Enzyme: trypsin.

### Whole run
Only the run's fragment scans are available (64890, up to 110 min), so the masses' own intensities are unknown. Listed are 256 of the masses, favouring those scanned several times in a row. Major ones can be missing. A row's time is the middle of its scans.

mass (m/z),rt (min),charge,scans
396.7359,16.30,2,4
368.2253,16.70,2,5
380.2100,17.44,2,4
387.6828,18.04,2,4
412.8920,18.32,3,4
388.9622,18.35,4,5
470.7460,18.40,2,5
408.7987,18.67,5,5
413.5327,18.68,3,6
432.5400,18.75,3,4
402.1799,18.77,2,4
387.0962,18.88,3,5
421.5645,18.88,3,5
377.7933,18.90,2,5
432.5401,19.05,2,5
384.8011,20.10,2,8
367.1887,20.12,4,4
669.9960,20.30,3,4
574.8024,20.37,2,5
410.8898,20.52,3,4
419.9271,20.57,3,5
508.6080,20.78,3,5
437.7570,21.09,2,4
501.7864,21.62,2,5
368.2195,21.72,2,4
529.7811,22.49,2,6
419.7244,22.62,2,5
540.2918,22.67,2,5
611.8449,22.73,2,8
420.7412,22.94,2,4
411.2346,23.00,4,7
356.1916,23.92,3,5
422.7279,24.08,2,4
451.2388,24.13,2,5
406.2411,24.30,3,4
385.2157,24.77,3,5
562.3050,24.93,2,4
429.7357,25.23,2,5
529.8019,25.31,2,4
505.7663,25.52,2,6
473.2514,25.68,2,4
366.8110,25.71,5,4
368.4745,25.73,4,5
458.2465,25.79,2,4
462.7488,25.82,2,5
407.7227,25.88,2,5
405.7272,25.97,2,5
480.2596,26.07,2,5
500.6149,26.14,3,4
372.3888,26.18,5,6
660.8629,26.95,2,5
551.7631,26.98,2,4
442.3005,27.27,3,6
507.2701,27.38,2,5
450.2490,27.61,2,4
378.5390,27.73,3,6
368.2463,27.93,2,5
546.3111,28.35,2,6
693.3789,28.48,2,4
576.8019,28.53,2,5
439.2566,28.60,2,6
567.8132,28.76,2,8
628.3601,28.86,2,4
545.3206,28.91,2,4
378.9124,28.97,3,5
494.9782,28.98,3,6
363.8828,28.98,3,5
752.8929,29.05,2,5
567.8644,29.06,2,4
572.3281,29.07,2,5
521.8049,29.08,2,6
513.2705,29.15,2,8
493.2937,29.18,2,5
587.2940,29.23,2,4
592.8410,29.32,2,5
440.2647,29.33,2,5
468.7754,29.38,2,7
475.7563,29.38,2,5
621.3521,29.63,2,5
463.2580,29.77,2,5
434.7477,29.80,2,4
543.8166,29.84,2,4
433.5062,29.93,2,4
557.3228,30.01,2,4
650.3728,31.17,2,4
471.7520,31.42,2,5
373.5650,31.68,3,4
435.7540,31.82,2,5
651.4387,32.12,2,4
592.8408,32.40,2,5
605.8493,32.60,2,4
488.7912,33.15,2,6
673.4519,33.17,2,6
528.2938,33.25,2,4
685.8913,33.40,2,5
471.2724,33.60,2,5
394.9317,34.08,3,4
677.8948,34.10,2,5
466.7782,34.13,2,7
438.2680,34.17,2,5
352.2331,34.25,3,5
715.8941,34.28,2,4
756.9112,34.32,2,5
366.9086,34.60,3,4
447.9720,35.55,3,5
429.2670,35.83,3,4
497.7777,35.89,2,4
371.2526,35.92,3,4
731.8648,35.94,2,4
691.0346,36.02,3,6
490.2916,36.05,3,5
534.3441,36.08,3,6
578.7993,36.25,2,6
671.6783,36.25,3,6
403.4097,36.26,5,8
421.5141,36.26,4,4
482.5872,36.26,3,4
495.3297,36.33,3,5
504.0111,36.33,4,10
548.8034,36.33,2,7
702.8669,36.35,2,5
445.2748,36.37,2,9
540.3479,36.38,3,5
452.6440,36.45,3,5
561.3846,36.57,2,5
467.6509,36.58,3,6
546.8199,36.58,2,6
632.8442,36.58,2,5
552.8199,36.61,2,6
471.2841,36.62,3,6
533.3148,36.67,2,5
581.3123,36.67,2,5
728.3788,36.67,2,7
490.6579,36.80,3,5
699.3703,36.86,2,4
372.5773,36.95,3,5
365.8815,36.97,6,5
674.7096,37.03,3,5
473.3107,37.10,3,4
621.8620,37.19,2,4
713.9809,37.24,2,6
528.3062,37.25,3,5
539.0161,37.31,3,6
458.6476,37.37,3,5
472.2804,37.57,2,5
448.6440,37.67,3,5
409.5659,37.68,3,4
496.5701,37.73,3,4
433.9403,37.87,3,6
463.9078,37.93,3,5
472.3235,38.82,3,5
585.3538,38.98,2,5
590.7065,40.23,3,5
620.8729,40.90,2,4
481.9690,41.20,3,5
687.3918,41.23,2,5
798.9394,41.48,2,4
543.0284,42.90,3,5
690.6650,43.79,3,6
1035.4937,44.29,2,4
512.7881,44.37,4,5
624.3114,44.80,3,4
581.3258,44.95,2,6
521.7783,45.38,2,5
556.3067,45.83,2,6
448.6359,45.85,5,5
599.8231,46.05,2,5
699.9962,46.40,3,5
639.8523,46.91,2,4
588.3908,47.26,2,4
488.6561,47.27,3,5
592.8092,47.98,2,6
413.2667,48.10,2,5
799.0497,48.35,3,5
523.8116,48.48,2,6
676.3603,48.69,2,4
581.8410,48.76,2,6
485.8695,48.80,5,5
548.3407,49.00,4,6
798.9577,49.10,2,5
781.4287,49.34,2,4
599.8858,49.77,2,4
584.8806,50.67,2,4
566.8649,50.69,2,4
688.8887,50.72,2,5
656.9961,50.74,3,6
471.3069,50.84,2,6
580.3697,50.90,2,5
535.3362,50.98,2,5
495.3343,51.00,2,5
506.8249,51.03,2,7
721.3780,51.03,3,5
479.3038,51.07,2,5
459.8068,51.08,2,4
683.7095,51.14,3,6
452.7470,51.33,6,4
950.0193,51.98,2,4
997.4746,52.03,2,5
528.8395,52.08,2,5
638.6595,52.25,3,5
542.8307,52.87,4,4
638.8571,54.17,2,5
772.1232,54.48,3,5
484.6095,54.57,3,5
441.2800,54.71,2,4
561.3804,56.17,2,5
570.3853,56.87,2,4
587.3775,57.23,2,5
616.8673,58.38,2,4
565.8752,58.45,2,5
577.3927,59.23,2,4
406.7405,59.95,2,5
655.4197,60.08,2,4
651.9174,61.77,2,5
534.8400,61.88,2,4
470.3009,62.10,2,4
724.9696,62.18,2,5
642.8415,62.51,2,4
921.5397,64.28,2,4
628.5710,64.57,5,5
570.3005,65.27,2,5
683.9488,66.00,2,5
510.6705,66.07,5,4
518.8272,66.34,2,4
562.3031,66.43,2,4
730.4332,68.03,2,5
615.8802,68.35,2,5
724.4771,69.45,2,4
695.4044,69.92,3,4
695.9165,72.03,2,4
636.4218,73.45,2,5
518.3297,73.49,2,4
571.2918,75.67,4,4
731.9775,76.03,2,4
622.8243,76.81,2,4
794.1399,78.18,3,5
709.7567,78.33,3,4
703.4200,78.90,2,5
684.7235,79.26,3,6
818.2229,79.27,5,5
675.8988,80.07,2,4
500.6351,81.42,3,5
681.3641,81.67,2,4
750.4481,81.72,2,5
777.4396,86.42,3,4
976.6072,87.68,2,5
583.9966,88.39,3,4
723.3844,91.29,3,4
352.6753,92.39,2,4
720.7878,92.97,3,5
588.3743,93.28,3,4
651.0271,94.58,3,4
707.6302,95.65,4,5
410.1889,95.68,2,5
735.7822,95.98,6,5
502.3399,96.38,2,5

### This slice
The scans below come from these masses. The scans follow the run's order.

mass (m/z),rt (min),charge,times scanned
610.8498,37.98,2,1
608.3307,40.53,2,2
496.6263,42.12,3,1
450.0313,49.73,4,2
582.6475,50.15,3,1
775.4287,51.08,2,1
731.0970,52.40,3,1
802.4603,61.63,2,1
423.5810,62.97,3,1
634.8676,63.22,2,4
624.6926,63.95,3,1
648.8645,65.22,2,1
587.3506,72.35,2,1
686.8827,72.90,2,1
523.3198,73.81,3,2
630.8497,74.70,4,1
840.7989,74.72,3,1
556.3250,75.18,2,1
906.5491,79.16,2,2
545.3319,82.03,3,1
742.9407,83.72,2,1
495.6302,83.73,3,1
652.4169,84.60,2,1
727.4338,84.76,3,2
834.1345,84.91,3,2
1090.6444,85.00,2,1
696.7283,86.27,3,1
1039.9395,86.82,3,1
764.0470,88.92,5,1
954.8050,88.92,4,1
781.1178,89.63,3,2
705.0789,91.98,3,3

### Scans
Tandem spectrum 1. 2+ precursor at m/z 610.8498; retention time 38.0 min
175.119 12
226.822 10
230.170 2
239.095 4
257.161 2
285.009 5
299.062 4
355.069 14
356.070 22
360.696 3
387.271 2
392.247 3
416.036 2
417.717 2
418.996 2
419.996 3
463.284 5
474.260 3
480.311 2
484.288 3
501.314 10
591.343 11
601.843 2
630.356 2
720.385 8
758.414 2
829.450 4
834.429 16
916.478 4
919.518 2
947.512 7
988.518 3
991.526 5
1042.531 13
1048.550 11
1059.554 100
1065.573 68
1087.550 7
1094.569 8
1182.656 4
Peptide call: (+304.21)-SAQENLVR
Certainty: 0.99
Close rivals: none close
Assignments:
  175.119 y1
  257.161 y2-NH3
  387.271 y3
  392.247 b1
  463.284 b2
  484.288 y4-NH3
  501.314 y4
  591.343 b3
  601.843 p-H2O^2
  630.356 y5
  720.385 b4
  758.414 y6
  829.450 y7
  834.429 b5
  919.518 a6
  947.512 b6

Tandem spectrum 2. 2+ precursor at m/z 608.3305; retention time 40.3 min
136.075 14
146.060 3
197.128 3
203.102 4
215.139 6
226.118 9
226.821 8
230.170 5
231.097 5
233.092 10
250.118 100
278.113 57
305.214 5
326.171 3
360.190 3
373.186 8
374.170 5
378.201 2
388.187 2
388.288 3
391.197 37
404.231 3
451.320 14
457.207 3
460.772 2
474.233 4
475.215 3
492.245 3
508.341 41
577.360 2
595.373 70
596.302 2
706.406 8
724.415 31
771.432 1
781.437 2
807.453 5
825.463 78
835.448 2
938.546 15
Peptide call: NYITESGK(+304.21)
Certainty: 0.99
Close rivals: none close
Assignments:
  136.075 Imm-Y
  197.128 int IT-H2O
  203.102 int TE-CO
  215.139 int IT
  231.097 int TE
  250.118 a2
  278.113 b2
  305.214 intact tag
  360.190 int YIT-H2O
  373.186 b3-H2O
  374.170 b3-NH3
  378.201 int YIT
  391.197 b3
  404.231 y5-H2O^2
  451.320 y1
  460.772 y6-H2O^2
  474.233 b4-H2O
  475.215 b4-NH3
  492.245 b4
  508.341 y2
  577.360 y3-H2O
  595.373 y3
  706.406 y4-H2O
  724.415 y4
  807.453 y5-H2O
  825.463 y5
  938.546 y6

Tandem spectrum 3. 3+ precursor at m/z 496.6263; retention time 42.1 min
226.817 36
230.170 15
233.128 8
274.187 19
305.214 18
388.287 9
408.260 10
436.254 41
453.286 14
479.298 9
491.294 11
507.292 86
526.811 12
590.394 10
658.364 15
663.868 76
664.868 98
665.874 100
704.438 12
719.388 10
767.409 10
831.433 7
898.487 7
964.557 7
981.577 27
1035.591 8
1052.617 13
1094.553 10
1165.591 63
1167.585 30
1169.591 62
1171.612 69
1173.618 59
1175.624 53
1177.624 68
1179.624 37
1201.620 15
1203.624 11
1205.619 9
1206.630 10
Peptide call: (+304.21)-MAPYNK(+304.21)R
Certainty: 0.90
Close rivals: none close
Assignments:
  305.214 intact tag
  408.260 a1
  436.254 b1
  479.298 a2
  491.294 y5^2
  507.292 b2
  526.811 y6^2
  590.394 y2-NH3
  704.438 y3-NH3
  767.409 b4
  964.557 y5-NH3
  981.577 y5
  1035.591 y6-NH3
  1052.617 y6

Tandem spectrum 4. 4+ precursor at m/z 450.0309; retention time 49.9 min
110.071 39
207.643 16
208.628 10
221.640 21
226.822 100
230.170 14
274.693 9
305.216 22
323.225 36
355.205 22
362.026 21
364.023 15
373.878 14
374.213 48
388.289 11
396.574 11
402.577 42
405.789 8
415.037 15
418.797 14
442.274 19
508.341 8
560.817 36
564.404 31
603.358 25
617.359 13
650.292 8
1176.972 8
Peptide call: no reliable match

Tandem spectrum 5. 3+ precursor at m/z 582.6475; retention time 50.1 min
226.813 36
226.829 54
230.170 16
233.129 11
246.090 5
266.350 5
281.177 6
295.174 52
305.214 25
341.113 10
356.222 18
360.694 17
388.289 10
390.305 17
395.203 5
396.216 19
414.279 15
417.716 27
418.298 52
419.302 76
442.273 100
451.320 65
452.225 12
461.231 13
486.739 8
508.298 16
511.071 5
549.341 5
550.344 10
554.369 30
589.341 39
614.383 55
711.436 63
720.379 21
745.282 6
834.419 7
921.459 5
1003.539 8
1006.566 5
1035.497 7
Peptide call: (+304.21)-HFMNSNPYK(+304.21)
Certainty: 0.99
Close rivals: none close
Assignments:
  246.090 int MN
  295.174 b2^2
  305.214 intact tag
  356.222 y3^2
  360.694 b3^2
  414.279 a1
  417.716 b4^2
  442.273 b1
  451.320 y1
  452.225 b5-H2O^2
  461.231 b5^2
  589.341 b2
  614.383 y2
  711.436 y3
  720.379 b3
  834.419 b4
  921.459 b5
  1035.497 b6

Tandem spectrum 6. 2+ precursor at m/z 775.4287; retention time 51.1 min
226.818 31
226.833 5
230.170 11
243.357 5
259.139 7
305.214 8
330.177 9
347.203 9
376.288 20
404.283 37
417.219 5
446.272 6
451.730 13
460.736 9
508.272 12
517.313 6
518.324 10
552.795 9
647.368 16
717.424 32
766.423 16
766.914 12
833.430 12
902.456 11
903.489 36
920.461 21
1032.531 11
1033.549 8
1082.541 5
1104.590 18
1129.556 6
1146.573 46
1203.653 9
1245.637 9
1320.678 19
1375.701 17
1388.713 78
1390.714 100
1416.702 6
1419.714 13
Peptide call: (+304.21)-VNEGESLAVATR
Certainty: 0.70
Close rivals: (+304.21)-VNEGESIAVATR, probability 0.30
The sequence fits with Ile and with Leu.
Assignments (first sequence):
  259.139 y2-NH3
  305.214 intact tag
  330.177 y3-NH3
  347.203 y3
  376.288 a1
  404.283 b1
  446.272 y4
  517.313 y5
  518.324 b2
  647.368 b3
  717.424 y7
  766.423 p-H2O^2
  766.914 p-NH3^2
  833.430 b5
  902.456 b6-H2O
  903.489 y9
  920.461 b6
  1032.531 y10
  1033.549 b7
  1104.590 b8
  1129.556 y11-NH3
  1146.573 y11
  1203.653 b9

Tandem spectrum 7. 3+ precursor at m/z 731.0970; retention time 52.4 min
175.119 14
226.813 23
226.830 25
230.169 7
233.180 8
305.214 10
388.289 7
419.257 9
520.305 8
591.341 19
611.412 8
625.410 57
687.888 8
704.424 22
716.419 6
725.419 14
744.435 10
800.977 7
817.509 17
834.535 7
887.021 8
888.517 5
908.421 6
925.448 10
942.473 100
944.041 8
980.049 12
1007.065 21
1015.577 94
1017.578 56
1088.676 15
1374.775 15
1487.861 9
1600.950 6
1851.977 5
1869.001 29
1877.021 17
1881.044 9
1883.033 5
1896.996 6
Peptide call: (+304.21)-NTALLK(+304.21)PNNSNQLR
Certainty: 0.99
Close rivals: none close
Assignments:
  175.119 y1
  305.214 intact tag
  419.257 b1
  520.305 b2
  591.341 b3
  625.410 b6^2
  687.888 y9^2
  704.424 b4
  725.419 p-NH3^3
  744.435 y10^2
  800.977 y11^2
  817.509 b5
  887.021 y13^2
  888.517 b11^2
  925.448 y8-NH3
  942.473 y8
  944.041 b12-NH3^2
  1374.775 y9
  1487.861 y10
  1600.950 y11

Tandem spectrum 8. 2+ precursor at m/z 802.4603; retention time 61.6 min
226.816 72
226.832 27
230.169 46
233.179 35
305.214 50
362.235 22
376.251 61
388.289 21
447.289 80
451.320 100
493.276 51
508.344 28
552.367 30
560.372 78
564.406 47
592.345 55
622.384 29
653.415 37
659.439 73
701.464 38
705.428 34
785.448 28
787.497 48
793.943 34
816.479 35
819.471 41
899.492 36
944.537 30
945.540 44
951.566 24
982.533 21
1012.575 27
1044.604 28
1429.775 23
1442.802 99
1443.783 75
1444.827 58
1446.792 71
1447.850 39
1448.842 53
Peptide call: (+304.21)-GMVLNYNGK(+304.21)
Certainty: 0.99
Close rivals: none close
Assignments:
  305.214 intact tag
  362.235 b1
  451.320 y1
  493.276 b2
  508.344 y2
  592.345 b3
  622.384 y3
  705.428 b4
  785.448 y4
  793.943 p-NH3^2
  819.471 b5
  899.492 y5
  982.533 b6
  1012.575 y6
Another precursor seems to contribute: (+304.21)-AALVQYTTK(+304.21) (2+, m/z 801.99): b2 447.289, y2 552.367, b3 560.372, y3 653.415, b4 659.439, b5 787.497, y4 816.479, y5 944.537

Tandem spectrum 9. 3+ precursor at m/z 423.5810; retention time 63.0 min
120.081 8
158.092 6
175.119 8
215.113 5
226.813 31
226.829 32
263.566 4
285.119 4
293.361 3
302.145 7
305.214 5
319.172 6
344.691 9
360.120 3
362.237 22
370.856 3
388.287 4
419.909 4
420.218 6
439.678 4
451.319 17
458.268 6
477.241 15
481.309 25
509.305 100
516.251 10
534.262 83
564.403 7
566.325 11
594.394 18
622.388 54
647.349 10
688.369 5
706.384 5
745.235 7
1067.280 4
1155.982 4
Peptide call: (+304.21)-GFLIGGTSGR
Certainty: 0.99
Close rivals: none close
Assignments:
  120.081 Imm-F
  158.092 y1-NH3
  175.119 y1
  215.113 y2-NH3
  302.145 y3-NH3
  305.214 intact tag
  319.172 y3
  362.237 b1
  420.218 y4
  477.241 y5
  481.309 a2
  509.305 b2
  516.251 y6-H2O
  534.262 y6
  594.394 a3
  622.388 b3
  647.349 y7

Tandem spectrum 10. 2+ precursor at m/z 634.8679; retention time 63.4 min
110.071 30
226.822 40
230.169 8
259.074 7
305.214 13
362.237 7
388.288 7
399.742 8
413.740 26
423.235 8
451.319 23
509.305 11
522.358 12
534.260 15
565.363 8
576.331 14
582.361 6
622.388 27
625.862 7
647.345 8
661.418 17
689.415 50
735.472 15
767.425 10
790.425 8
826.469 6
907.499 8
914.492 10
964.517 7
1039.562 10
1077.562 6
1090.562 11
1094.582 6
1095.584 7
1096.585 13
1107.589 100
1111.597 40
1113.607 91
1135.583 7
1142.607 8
The same neutral mass as scan 9, in a different charge state and at about the same time. The peaks in common include scan 9's b1, b2, b3, y6 and y7.
Peptide call: (+304.21)-GFLIGGTSGR
Certainty: 0.90
Close rivals: none close
Assignments:
  305.214 intact tag
  362.237 b1
  509.305 b2
  534.260 y6
  622.388 b3
  625.862 p-H2O^2
  647.345 y7
  735.472 b4
  907.499 y9
Another precursor seems to contribute: (+304.21)-VDGLHYFSDNK(+304.21) (3+, m/z 635.01): y1 451.319, y2 565.363, b3 576.331, b4 689.415, y4 767.425, b5 826.469, y5 914.492

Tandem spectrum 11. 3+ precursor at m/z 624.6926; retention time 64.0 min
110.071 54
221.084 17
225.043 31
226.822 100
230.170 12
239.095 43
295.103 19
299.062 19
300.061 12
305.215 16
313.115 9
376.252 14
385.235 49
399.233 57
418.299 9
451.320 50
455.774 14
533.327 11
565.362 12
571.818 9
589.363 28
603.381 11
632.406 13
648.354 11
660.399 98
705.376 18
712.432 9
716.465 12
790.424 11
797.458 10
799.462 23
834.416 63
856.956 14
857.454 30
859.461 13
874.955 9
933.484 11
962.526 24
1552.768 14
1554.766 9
Peptide call: (+304.21)-GLNAHLYSFNK(+304.21)
Certainty: 0.98
Close rivals: none close
Assignments:
  110.071 Imm-H
  305.215 intact tag
  399.233 b5^2
  451.320 y1
  455.774 b6^2
  565.362 y2
  571.818 b8-H2O^2
  589.363 b3
  632.406 a4
  660.399 b4
  712.432 y3
  797.458 b5
  799.462 y4
  962.526 y5

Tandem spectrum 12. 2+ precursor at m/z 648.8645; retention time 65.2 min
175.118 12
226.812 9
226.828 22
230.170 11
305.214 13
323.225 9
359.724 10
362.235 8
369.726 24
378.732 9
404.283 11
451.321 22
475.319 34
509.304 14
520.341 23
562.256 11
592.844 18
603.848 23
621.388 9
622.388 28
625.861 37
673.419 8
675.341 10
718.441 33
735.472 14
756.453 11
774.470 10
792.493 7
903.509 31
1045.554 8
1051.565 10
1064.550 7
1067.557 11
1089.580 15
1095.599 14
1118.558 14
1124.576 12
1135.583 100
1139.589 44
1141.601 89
Peptide call: (+304.21)-GFLIGGTS(+27.99)GR
Certainty: 0.25
Close rivals: (+304.21)-GFLIGGT(+27.99)SGR, probability 0.15
Too few site-determining ions to place the modification firmly.
Assignments (first sequence):
  175.118 y1
  305.214 intact tag
  362.235 b1
  509.304 b2
  562.256 y6
  622.388 b3
  675.341 y7
  735.472 b4
  792.493 b5

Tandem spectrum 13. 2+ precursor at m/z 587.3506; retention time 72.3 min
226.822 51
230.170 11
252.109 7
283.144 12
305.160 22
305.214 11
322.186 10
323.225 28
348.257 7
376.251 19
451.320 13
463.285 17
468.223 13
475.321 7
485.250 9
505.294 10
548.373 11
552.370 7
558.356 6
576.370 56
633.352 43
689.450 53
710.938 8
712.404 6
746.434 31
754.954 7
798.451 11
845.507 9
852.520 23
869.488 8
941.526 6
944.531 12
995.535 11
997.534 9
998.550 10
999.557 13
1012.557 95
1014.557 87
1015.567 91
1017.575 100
Peptide call: (+304.21)-ASLIYFR
Certainty: 0.99
Close rivals: none close
Assignments:
  305.160 y2-NH3
  305.214 intact tag
  322.186 y2
  348.257 a1
  376.251 b1
  463.285 b2
  468.223 y3-NH3
  485.250 y3
  548.373 a3
  558.356 b3-H2O
  576.370 b3
  689.450 b4
  798.451 y6
  852.520 b5

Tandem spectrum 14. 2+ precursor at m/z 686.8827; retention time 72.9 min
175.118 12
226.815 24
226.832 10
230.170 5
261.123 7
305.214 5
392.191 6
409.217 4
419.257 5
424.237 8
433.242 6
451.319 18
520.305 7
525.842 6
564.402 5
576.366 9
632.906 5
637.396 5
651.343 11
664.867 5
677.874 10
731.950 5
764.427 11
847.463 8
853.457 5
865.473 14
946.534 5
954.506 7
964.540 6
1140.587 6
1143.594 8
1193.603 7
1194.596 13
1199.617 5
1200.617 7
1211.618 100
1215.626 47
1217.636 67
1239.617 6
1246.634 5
Peptide call: (+304.21)-NTMLTVFSR
Certainty: 0.99
Close rivals: none close
Assignments:
  175.118 y1
  305.214 intact tag
  392.191 y3-NH3
  409.217 y3
  419.257 b1
  520.305 b2
  651.343 b3
  677.874 p-H2O^2
  764.427 b4
  847.463 b5-H2O
  853.457 y7
  865.473 b5
  946.534 b6-H2O
  954.506 y8
  964.540 b6

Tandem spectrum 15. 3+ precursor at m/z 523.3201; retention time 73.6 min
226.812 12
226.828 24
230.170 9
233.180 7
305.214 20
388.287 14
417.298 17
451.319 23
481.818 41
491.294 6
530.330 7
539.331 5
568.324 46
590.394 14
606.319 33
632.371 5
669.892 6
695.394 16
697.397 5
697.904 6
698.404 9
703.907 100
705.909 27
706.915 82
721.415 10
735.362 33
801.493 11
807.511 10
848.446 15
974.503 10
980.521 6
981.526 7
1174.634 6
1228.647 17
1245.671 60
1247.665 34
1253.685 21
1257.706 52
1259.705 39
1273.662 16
Peptide call: (+304.21)-WDELLRK(+304.21)
Certainty: 0.99
Close rivals: none close
Assignments:
  305.214 intact tag
  417.298 y4^2
  451.319 y1
  481.818 y5^2
  491.294 b1
  530.330 y6-H2O^2
  539.331 y6^2
  590.394 y2-NH3
  606.319 b2
  735.362 b3
  848.446 b4

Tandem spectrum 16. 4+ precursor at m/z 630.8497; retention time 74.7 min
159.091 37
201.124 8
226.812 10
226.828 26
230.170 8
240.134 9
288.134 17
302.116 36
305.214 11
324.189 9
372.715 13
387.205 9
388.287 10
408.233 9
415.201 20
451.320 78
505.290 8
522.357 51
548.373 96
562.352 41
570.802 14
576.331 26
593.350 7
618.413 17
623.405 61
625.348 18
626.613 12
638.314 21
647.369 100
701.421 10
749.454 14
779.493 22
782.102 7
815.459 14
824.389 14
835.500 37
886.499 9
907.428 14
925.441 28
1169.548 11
Peptide call: (+304.21)-AEAAPAATGGGIPGM(+15.99)LPW(+3.99)PK(+304.21)
Certainty: 0.20
Close rivals: (+304.21)-AEAAPAATGGGIP(+15.99)GMLPW(+3.99)PK(+304.21), probability 0.15
Too few site-determining ions to place the modification firmly.
Assignments (first sequence):
  159.091 Imm-W
  240.134 int AAP
  288.134 int PW(+3.99)
  302.116 int PGM(+15.99)
  305.214 intact tag
  415.201 int IPGM(+15.99)
  451.320 y1
  505.290 b2
  548.373 y2
  576.331 b3
  593.350 y8-CH4SO^2
  625.348 y8^2
  647.369 b4
  815.459 b6
  835.500 y4
  886.499 b7

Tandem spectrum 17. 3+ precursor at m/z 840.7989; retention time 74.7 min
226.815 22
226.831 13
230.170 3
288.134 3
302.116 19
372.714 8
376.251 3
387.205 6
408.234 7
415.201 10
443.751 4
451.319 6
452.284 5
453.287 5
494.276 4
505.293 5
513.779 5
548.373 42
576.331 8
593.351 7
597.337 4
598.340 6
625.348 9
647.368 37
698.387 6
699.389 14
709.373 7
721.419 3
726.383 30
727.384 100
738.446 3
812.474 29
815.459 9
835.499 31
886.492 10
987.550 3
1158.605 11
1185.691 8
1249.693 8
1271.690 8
Peptide call: (+304.21)-AEAAPAATGGGIPGM(+15.99)LPW(+3.99)PK(+304.21)
Certainty: 0.65
Close rivals: (+304.21)-AEAAPAATGGGIP(+15.99)GMLPW(+3.99)PK(+304.21), probability 0.25
Too few site-determining ions to place the modification firmly.
Assignments (first sequence):
  302.116 int PGM(+15.99)
  376.251 b1
  415.201 int IPGM(+15.99)
  451.319 y1
  505.293 b2
  548.373 y2
  576.331 b3
  593.351 y8-CH4SO^2
  625.348 y8^2
  647.368 b4
  721.419 y3-NH3
  738.446 y3
  815.459 b6
  835.499 y4
  886.492 b7
  987.550 b8
  1158.605 b11
  1185.691 y8-CH4SO
  1249.693 y8
  1271.690 b12

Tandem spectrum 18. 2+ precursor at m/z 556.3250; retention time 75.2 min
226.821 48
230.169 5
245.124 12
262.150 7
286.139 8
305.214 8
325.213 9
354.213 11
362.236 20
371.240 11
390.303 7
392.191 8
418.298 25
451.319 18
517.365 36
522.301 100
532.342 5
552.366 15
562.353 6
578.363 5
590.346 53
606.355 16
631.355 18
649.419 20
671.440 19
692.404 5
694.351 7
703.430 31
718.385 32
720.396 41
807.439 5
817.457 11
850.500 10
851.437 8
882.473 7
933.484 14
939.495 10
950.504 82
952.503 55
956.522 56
Peptide call: (+304.21)-LGDLFSR
Certainty: 0.90
Close rivals: none close
Assignments:
  245.124 y2-NH3
  262.150 y2
  286.139 int GDL
  305.214 intact tag
  390.303 a1
  392.191 y3-NH3
  418.298 b1
  522.301 y4
  562.353 a3
  590.346 b3
  694.351 y6
  703.430 b4
  850.500 b5
Another precursor seems to contribute: (+304.21)-GPFNMVSPYPVR (3+, m/z 556.63): y3 371.240, b3 606.355, y5 631.355, y6 718.385, b4 720.396, y7 817.457, b5 851.437, b6 950.504

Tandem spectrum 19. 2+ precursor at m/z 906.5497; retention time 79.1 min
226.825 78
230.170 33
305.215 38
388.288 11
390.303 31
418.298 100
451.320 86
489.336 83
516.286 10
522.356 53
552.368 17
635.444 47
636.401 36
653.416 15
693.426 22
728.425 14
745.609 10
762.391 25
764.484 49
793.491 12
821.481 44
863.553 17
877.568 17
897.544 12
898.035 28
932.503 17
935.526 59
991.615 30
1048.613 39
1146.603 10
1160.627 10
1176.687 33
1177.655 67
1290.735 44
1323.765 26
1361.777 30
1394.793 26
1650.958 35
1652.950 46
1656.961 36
Peptide call: (+304.21)-LAFGQNIELAK(+304.21)
Certainty: 0.99
Close rivals: none close
Assignments:
  305.215 intact tag
  390.303 a1
  418.298 b1
  451.320 y1
  489.336 b2
  522.356 y2
  635.444 y3
  636.401 b3
  693.426 b4
  764.484 y4
  793.491 a5
  821.481 b5
  877.568 y5
  897.544 p-H2O^2
  898.035 p-NH3^2
  935.526 b6
  991.615 y6
  1048.613 b7
  1160.627 b8-NH3
  1176.687 y8
  1177.655 b8
  1290.735 b9
  1323.765 y9
  1361.777 b10
  1394.793 y10

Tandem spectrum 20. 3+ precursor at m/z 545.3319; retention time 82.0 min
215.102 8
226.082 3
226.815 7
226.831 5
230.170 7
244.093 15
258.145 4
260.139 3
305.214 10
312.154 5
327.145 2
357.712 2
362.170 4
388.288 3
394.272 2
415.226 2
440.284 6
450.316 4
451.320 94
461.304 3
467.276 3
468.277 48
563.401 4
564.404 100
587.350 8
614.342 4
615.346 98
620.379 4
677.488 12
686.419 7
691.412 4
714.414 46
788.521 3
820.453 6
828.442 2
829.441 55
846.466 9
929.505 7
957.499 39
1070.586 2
Peptide call: (+304.21)-YFVDQIIK(+304.21)
Certainty: 0.99
Close rivals: none close
Assignments:
  215.102 int VD
  244.093 int DQ
  305.214 intact tag
  362.170 int FVD
  440.284 a1
  451.320 y1
  468.277 b1
  564.404 y2
  587.350 a2
  615.346 b2
  677.488 y3
  686.419 a3
  714.414 b3
  788.521 y4-NH3
  829.441 b4
  929.505 a5
  957.499 b5
  1070.586 b6

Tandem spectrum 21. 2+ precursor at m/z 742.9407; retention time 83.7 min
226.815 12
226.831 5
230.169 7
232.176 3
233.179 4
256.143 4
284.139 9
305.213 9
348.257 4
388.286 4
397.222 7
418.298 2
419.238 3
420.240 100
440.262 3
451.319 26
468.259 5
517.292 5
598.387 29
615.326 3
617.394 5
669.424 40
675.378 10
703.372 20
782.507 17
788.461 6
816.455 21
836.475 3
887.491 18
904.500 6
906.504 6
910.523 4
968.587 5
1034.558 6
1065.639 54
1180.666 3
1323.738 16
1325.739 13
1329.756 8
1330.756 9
Peptide call: (+304.21)-DPWLAFK(+304.21)
Certainty: 0.99
Close rivals: none close
Assignments:
  256.143 int PW-CO
  284.139 int PW
  305.213 intact tag
  397.222 int PWL
  420.240 b1
  451.319 y1
  468.259 int PWLA
  517.292 b2
  598.387 y2
  615.326 int PWLAF
  669.424 y3
  675.378 a3
  703.372 b3
  782.507 y4
  788.461 a4
  816.455 b4
  887.491 b5
  968.587 y5
  1034.558 b6
  1065.639 y6

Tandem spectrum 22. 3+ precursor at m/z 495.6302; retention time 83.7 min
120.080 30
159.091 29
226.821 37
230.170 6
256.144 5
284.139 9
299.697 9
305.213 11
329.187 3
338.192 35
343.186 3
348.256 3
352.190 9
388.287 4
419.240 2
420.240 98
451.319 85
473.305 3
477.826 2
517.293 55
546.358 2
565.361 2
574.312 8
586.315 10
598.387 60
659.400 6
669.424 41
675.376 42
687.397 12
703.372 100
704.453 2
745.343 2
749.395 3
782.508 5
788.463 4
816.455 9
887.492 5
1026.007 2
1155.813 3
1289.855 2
The same neutral mass as scan 21, in a different charge state and at about the same time. Recurring here: that scan's b2, b3, b4, b5, y1, y2, y3 and y4.
Peptide call: (+304.21)-DPWLAFK(+304.21)
Certainty: 0.99
Close rivals: none close
Assignments:
  120.080 Imm-F
  159.091 Imm-W
  256.144 int PW-CO
  284.139 int PW
  299.697 y2^2
  305.213 intact tag
  420.240 b1
  451.319 y1
  517.293 b2
  598.387 y2
  669.424 y3
  675.376 a3
  703.372 b3
  782.508 y4
  788.463 a4
  816.455 b4
  887.492 b5

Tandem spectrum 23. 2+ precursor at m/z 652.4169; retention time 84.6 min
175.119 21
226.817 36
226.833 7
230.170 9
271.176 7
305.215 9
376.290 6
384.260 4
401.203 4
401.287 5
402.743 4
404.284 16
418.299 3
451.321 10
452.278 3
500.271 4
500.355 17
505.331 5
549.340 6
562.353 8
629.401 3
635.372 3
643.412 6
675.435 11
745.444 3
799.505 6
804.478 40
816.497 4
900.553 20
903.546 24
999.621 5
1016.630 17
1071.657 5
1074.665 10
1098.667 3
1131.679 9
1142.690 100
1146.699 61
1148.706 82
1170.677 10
Peptide call: (+304.21)-VTGLEVLLR
Certainty: 0.99
Close rivals: none close
Assignments:
  175.119 y1
  271.176 y2-NH3
  305.215 intact tag
  376.290 a1
  384.260 y3-NH3
  401.203 int TGLE
  401.287 y3
  404.284 b1
  500.355 y4
  505.331 b2
  562.353 b3
  629.401 y5
  643.412 p-H2O^2
  675.435 b4
  799.505 y7
  804.478 b5
  900.553 y8
  903.546 b6
  1016.630 b7

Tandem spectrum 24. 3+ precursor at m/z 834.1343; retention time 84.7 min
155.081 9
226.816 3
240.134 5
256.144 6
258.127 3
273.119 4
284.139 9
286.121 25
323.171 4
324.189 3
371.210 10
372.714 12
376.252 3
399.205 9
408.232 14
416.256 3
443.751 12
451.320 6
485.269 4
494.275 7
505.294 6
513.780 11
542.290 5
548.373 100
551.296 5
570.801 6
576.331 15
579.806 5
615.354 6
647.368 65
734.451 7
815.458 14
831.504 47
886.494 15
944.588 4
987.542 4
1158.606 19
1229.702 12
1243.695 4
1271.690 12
Peptide call: (+304.21)-AEAAPAATGGGIPGMLPWPK(+304.21)
Certainty: 0.99
Close rivals: none close
Assignments:
  155.081 int PG
  240.134 int AAP
  256.144 int PW-CO
  273.119 int TGGG
  284.139 int PW
  286.121 int PGM
  376.252 b1
  399.205 int IPGM
  416.256 y4^2
  451.320 y1
  494.275 int LPWP
  505.294 b2
  548.373 y2
  576.331 b3
  615.354 y8^2
  647.368 b4
  734.451 y3
  815.458 b6
  831.504 y4
  886.494 b7
  944.588 y5
  987.542 b8
  1158.606 b11
  1229.702 y8
  1243.695 a12
  1271.690 b12

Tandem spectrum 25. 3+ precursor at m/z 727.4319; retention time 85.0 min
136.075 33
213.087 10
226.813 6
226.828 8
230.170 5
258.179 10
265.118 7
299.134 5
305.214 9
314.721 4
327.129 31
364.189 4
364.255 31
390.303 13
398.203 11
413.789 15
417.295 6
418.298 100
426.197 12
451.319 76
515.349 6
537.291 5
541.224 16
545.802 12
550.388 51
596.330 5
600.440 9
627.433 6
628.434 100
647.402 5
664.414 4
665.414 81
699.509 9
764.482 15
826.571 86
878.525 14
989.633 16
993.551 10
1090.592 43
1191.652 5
Peptide call: (+304.21)-LPIVVYTPDNVDVK(+304.21)
Certainty: 0.99
Close rivals: none close
Assignments:
  136.075 Imm-Y
  213.087 int PD
  265.118 int YT
  305.214 intact tag
  327.129 int PDN
  364.189 int VYT
  390.303 a1
  418.298 b1
  426.197 int PDNV
  451.319 y1
  515.349 b2
  537.291 y7-NH3^2
  541.224 int PDNVD
  545.802 y7^2
  550.388 y2
  596.330 y8^2
  600.440 a3
  628.434 b3
  647.402 y3-H2O
  665.414 y3
  764.482 y4
  826.571 b5
  878.525 y5
  989.633 b6
  993.551 y6
  1191.652 y8

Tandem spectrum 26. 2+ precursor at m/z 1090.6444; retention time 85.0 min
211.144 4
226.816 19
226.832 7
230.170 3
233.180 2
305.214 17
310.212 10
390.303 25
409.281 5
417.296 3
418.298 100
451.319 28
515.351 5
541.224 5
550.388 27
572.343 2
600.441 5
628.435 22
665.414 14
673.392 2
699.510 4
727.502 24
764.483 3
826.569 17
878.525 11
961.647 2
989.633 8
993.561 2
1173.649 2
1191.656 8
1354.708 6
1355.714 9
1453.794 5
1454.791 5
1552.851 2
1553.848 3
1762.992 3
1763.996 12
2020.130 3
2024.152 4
Same neutral mass as scan 25, at another charge and at about the same time. The peaks in common include scan 25's b6, y1, y2, y3, y4, y5, y6 and y8.
Peptide call: (+304.21)-LPIVVYTPDNVDVK(+304.21)
Certainty: 0.99
Close rivals: none close
Assignments:
  211.144 int PI
  305.214 intact tag
  310.212 int PIV
  390.303 a1
  409.281 int PIVV
  418.298 b1
  451.319 y1
  515.351 b2
  541.224 int PDNVD
  550.388 y2
  572.343 int PIVVY
  600.441 a3
  628.435 b3
  665.414 y3
  673.392 int PIVVYT
  699.510 a4
  727.502 b4
  764.483 y4
  826.569 b5
  878.525 y5
  989.633 b6
  993.561 y6
  1173.649 y8-H2O
  1191.656 y8
  1354.708 y9
  1355.714 y9+i
  1453.794 y10
  1454.791 y10+i
  1552.851 y11
  1553.848 y11+i
  1762.992 y13

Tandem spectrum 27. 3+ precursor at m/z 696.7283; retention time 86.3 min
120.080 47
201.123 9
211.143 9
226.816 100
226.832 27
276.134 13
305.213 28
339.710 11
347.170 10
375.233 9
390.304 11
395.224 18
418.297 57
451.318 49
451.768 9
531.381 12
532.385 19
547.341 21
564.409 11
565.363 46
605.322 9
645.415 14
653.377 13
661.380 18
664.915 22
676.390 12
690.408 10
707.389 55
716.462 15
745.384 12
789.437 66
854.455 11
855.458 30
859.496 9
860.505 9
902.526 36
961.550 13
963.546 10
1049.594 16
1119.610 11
Peptide call: (+304.21)-LENQIFQAFQNK(+304.21)
Certainty: 0.99
Close rivals: none close
Assignments:
  120.080 Imm-F
  276.134 int FQ
  305.213 intact tag
  347.170 int FQA
  390.304 a1
  418.297 b1
  451.318 y1
  547.341 b2
  565.363 y2
  661.380 b3
  676.390 y3-NH3
  789.437 b4
  902.526 b5
  1049.594 b6
Another precursor seems to contribute: (+304.21)-SSLDFLSATTNGLVLSR (3+, m/z 695.72): y3 375.233, b4 707.389, b5 854.455, y8 859.496

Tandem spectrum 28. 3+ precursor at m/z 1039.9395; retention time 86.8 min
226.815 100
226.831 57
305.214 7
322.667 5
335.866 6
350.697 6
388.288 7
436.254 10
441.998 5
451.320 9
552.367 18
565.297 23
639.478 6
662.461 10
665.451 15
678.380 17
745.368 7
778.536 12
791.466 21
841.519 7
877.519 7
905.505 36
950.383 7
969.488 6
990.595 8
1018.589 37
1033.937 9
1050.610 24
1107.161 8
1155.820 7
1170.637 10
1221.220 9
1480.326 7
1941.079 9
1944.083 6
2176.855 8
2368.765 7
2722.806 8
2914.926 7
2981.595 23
Peptide call: (+304.21)-MEILNIPGYTENDK(+304.21)LLITK(+304.21)
Certainty: 0.99
Close rivals: none close
Assignments:
  305.214 intact tag
  436.254 b1
  451.320 y1
  552.367 y2
  565.297 b2
  662.461 y6^2
  665.451 y3
  678.380 b3
  778.536 y4
  791.466 b4
  841.519 y9^2
  905.505 b5
  990.595 a6
  1018.589 b6
  1033.937 p-H2O^3
  1050.610 y13^2
  1107.161 y14^2
  1170.637 b15^2

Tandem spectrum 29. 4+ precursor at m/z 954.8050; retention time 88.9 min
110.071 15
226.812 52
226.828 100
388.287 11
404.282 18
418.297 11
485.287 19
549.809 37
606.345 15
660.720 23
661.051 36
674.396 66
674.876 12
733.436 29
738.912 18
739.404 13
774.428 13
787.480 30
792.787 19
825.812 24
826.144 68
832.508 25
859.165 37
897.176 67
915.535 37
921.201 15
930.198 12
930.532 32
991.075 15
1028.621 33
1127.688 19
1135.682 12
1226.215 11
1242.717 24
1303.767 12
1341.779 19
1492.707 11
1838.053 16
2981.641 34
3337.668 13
Peptide call: (+304.21)-VITDVHEIHQAK(+304.21)PVAEVVDVIQLPAFLAR
Certainty: 0.99
Close rivals: none close
Assignments:
  110.071 Imm-H
  404.282 b1
  485.287 b6^2
  549.809 b7^2
  606.345 b8^2
  660.720 b12^3
  661.051 b12^3+i
  674.396 y6
  674.876 b9^2
  733.436 b4
  738.912 b10^2
  774.428 b11^2
  787.480 y7
  792.787 b16^3
  825.812 b17^3
  826.144 b17^3+i
  832.508 b5
  897.176 b19^3
  915.535 y8
  930.198 b20^3
  930.532 b20^3+i
  1028.621 y9
  1127.688 y10
  1226.215 y20-NH3^2
  1242.717 y11
  1341.779 y12

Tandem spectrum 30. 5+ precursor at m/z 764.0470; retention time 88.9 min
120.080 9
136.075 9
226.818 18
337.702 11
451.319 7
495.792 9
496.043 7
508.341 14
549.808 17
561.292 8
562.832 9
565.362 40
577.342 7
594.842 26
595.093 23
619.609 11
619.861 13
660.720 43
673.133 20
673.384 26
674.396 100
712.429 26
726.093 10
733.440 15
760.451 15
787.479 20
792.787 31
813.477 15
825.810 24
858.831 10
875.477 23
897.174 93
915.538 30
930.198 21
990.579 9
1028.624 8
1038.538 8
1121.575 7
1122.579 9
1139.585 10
The same neutral mass as scan 29, in a different charge state and at about the same time. The peaks in common include that scan's b16^3, b17^3, b19^3, b20^3, y6, y7, y8 and y9.
Peptide call: (+304.21)-VITDVHEIHQAK(+304.21)PVAEVVDVIQLPAFLAR
Certainty: 0.90
Close rivals: none close
Assignments:
  120.080 Imm-F
  337.702 y6^2
  549.808 b7^2
  577.342 y5
  660.720 b12^3
  674.396 y6
  726.093 b14^3
  733.440 b4
  787.479 y7
  792.787 b16^3
  825.810 b17^3
  858.831 b18^3
  897.174 b19^3
  915.538 y8
  930.198 b20^3
  990.579 b12^2
  1028.624 y9

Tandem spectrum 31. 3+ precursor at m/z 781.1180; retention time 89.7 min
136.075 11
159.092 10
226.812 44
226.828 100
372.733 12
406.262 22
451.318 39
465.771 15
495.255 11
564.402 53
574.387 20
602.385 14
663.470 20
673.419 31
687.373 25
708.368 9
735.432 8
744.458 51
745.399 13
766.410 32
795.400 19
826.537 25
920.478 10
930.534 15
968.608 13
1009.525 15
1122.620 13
Peptide call: (+304.21)-TPVAAWDSQLAAYVLK(+304.21)
Certainty: 0.85
Close rivals: (+304.21)-SPIAAWDSQLAAYVLK(+304.21), probability 0.15
The fragments do not clearly separate these candidates.
Assignments (first sequence):
  136.075 Imm-Y
  159.092 Imm-W
  406.262 b1
  451.318 y1
  564.402 y2
  574.387 a3
  602.385 b3
  663.470 y3
  673.419 b4
  744.458 b5
  826.537 y4
  930.534 b6
  968.608 y6

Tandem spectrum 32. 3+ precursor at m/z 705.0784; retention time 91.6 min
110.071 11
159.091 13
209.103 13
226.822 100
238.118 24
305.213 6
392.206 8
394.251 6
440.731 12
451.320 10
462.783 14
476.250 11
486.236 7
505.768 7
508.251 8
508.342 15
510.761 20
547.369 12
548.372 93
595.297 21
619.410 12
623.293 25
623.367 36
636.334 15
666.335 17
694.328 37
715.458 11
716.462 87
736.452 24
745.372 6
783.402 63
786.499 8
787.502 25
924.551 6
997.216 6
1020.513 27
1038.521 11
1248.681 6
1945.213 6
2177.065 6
Peptide call: (+304.21)-MAEFPASLLILN(+0.98)GK(+304.21)
Certainty: 0.80
Close rivals: none close
Assignments:
  305.213 intact tag
  451.320 y1
  508.342 y2
  623.367 y3
  636.334 b3
  736.452 y4
  783.402 b4
  1020.513 b7-H2O
  1038.521 b7

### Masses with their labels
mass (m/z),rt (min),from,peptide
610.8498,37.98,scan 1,(+304.21)-SAQENLVR
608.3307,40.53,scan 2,NYITESGK(+304.21)
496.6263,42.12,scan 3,(+304.21)-MAPYNK(+304.21)R
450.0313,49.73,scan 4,no label
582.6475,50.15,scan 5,(+304.21)-HFMNSNPYK(+304.21)
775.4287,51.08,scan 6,(+304.21)-VNEGESLAVATR (I or L uncertain)
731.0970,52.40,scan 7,(+304.21)-NTALLK(+304.21)PNNSNQLR
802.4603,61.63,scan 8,(+304.21)-GMVLNYNGK(+304.21)
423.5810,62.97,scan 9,(+304.21)-GFLIGGTSGR
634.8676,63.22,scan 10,(+304.21)-GFLIGGTSGR
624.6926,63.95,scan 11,(+304.21)-GLNAHLYSFNK(+304.21)
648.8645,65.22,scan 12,(+304.21)-GFLIGGTS(+27.99)GR (only a guess)
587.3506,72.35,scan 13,(+304.21)-ASLIYFR
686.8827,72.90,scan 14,(+304.21)-NTMLTVFSR
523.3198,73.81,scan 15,(+304.21)-WDELLRK(+304.21)
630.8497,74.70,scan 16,(+304.21)-AEAAPAATGGGIPGM(+15.99)LPW(+3.99)PK(+304.21) (only a guess)
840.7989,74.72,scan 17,(+304.21)-AEAAPAATGGGIPGM(+15.99)LPW(+3.99)PK(+304.21) (site uncertain)
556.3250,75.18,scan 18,(+304.21)-LGDLFSR
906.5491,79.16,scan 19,(+304.21)-LAFGQNIELAK(+304.21)
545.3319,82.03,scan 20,(+304.21)-YFVDQIIK(+304.21)
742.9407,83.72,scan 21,(+304.21)-DPWLAFK(+304.21)
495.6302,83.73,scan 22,(+304.21)-DPWLAFK(+304.21)
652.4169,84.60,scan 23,(+304.21)-VTGLEVLLR
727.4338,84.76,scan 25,(+304.21)-LPIVVYTPDNVDVK(+304.21)
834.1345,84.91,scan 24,(+304.21)-AEAAPAATGGGIPGMLPWPK(+304.21)
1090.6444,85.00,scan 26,(+304.21)-LPIVVYTPDNVDVK(+304.21)
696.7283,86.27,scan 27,(+304.21)-LENQIFQAFQNK(+304.21)
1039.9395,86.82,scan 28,(+304.21)-MEILNIPGYTENDK(+304.21)LLITK(+304.21)
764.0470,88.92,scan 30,(+304.21)-VITDVHEIHQAK(+304.21)PVAEVVDVIQLPAFLAR
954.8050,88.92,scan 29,(+304.21)-VITDVHEIHQAK(+304.21)PVAEVVDVIQLPAFLAR
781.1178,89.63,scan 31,(+304.21)-TPVAAWDSQLAAYVLK(+304.21)
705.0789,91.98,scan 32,(+304.21)-MAEFPASLLILN(+0.98)GK(+304.21) (uncertain)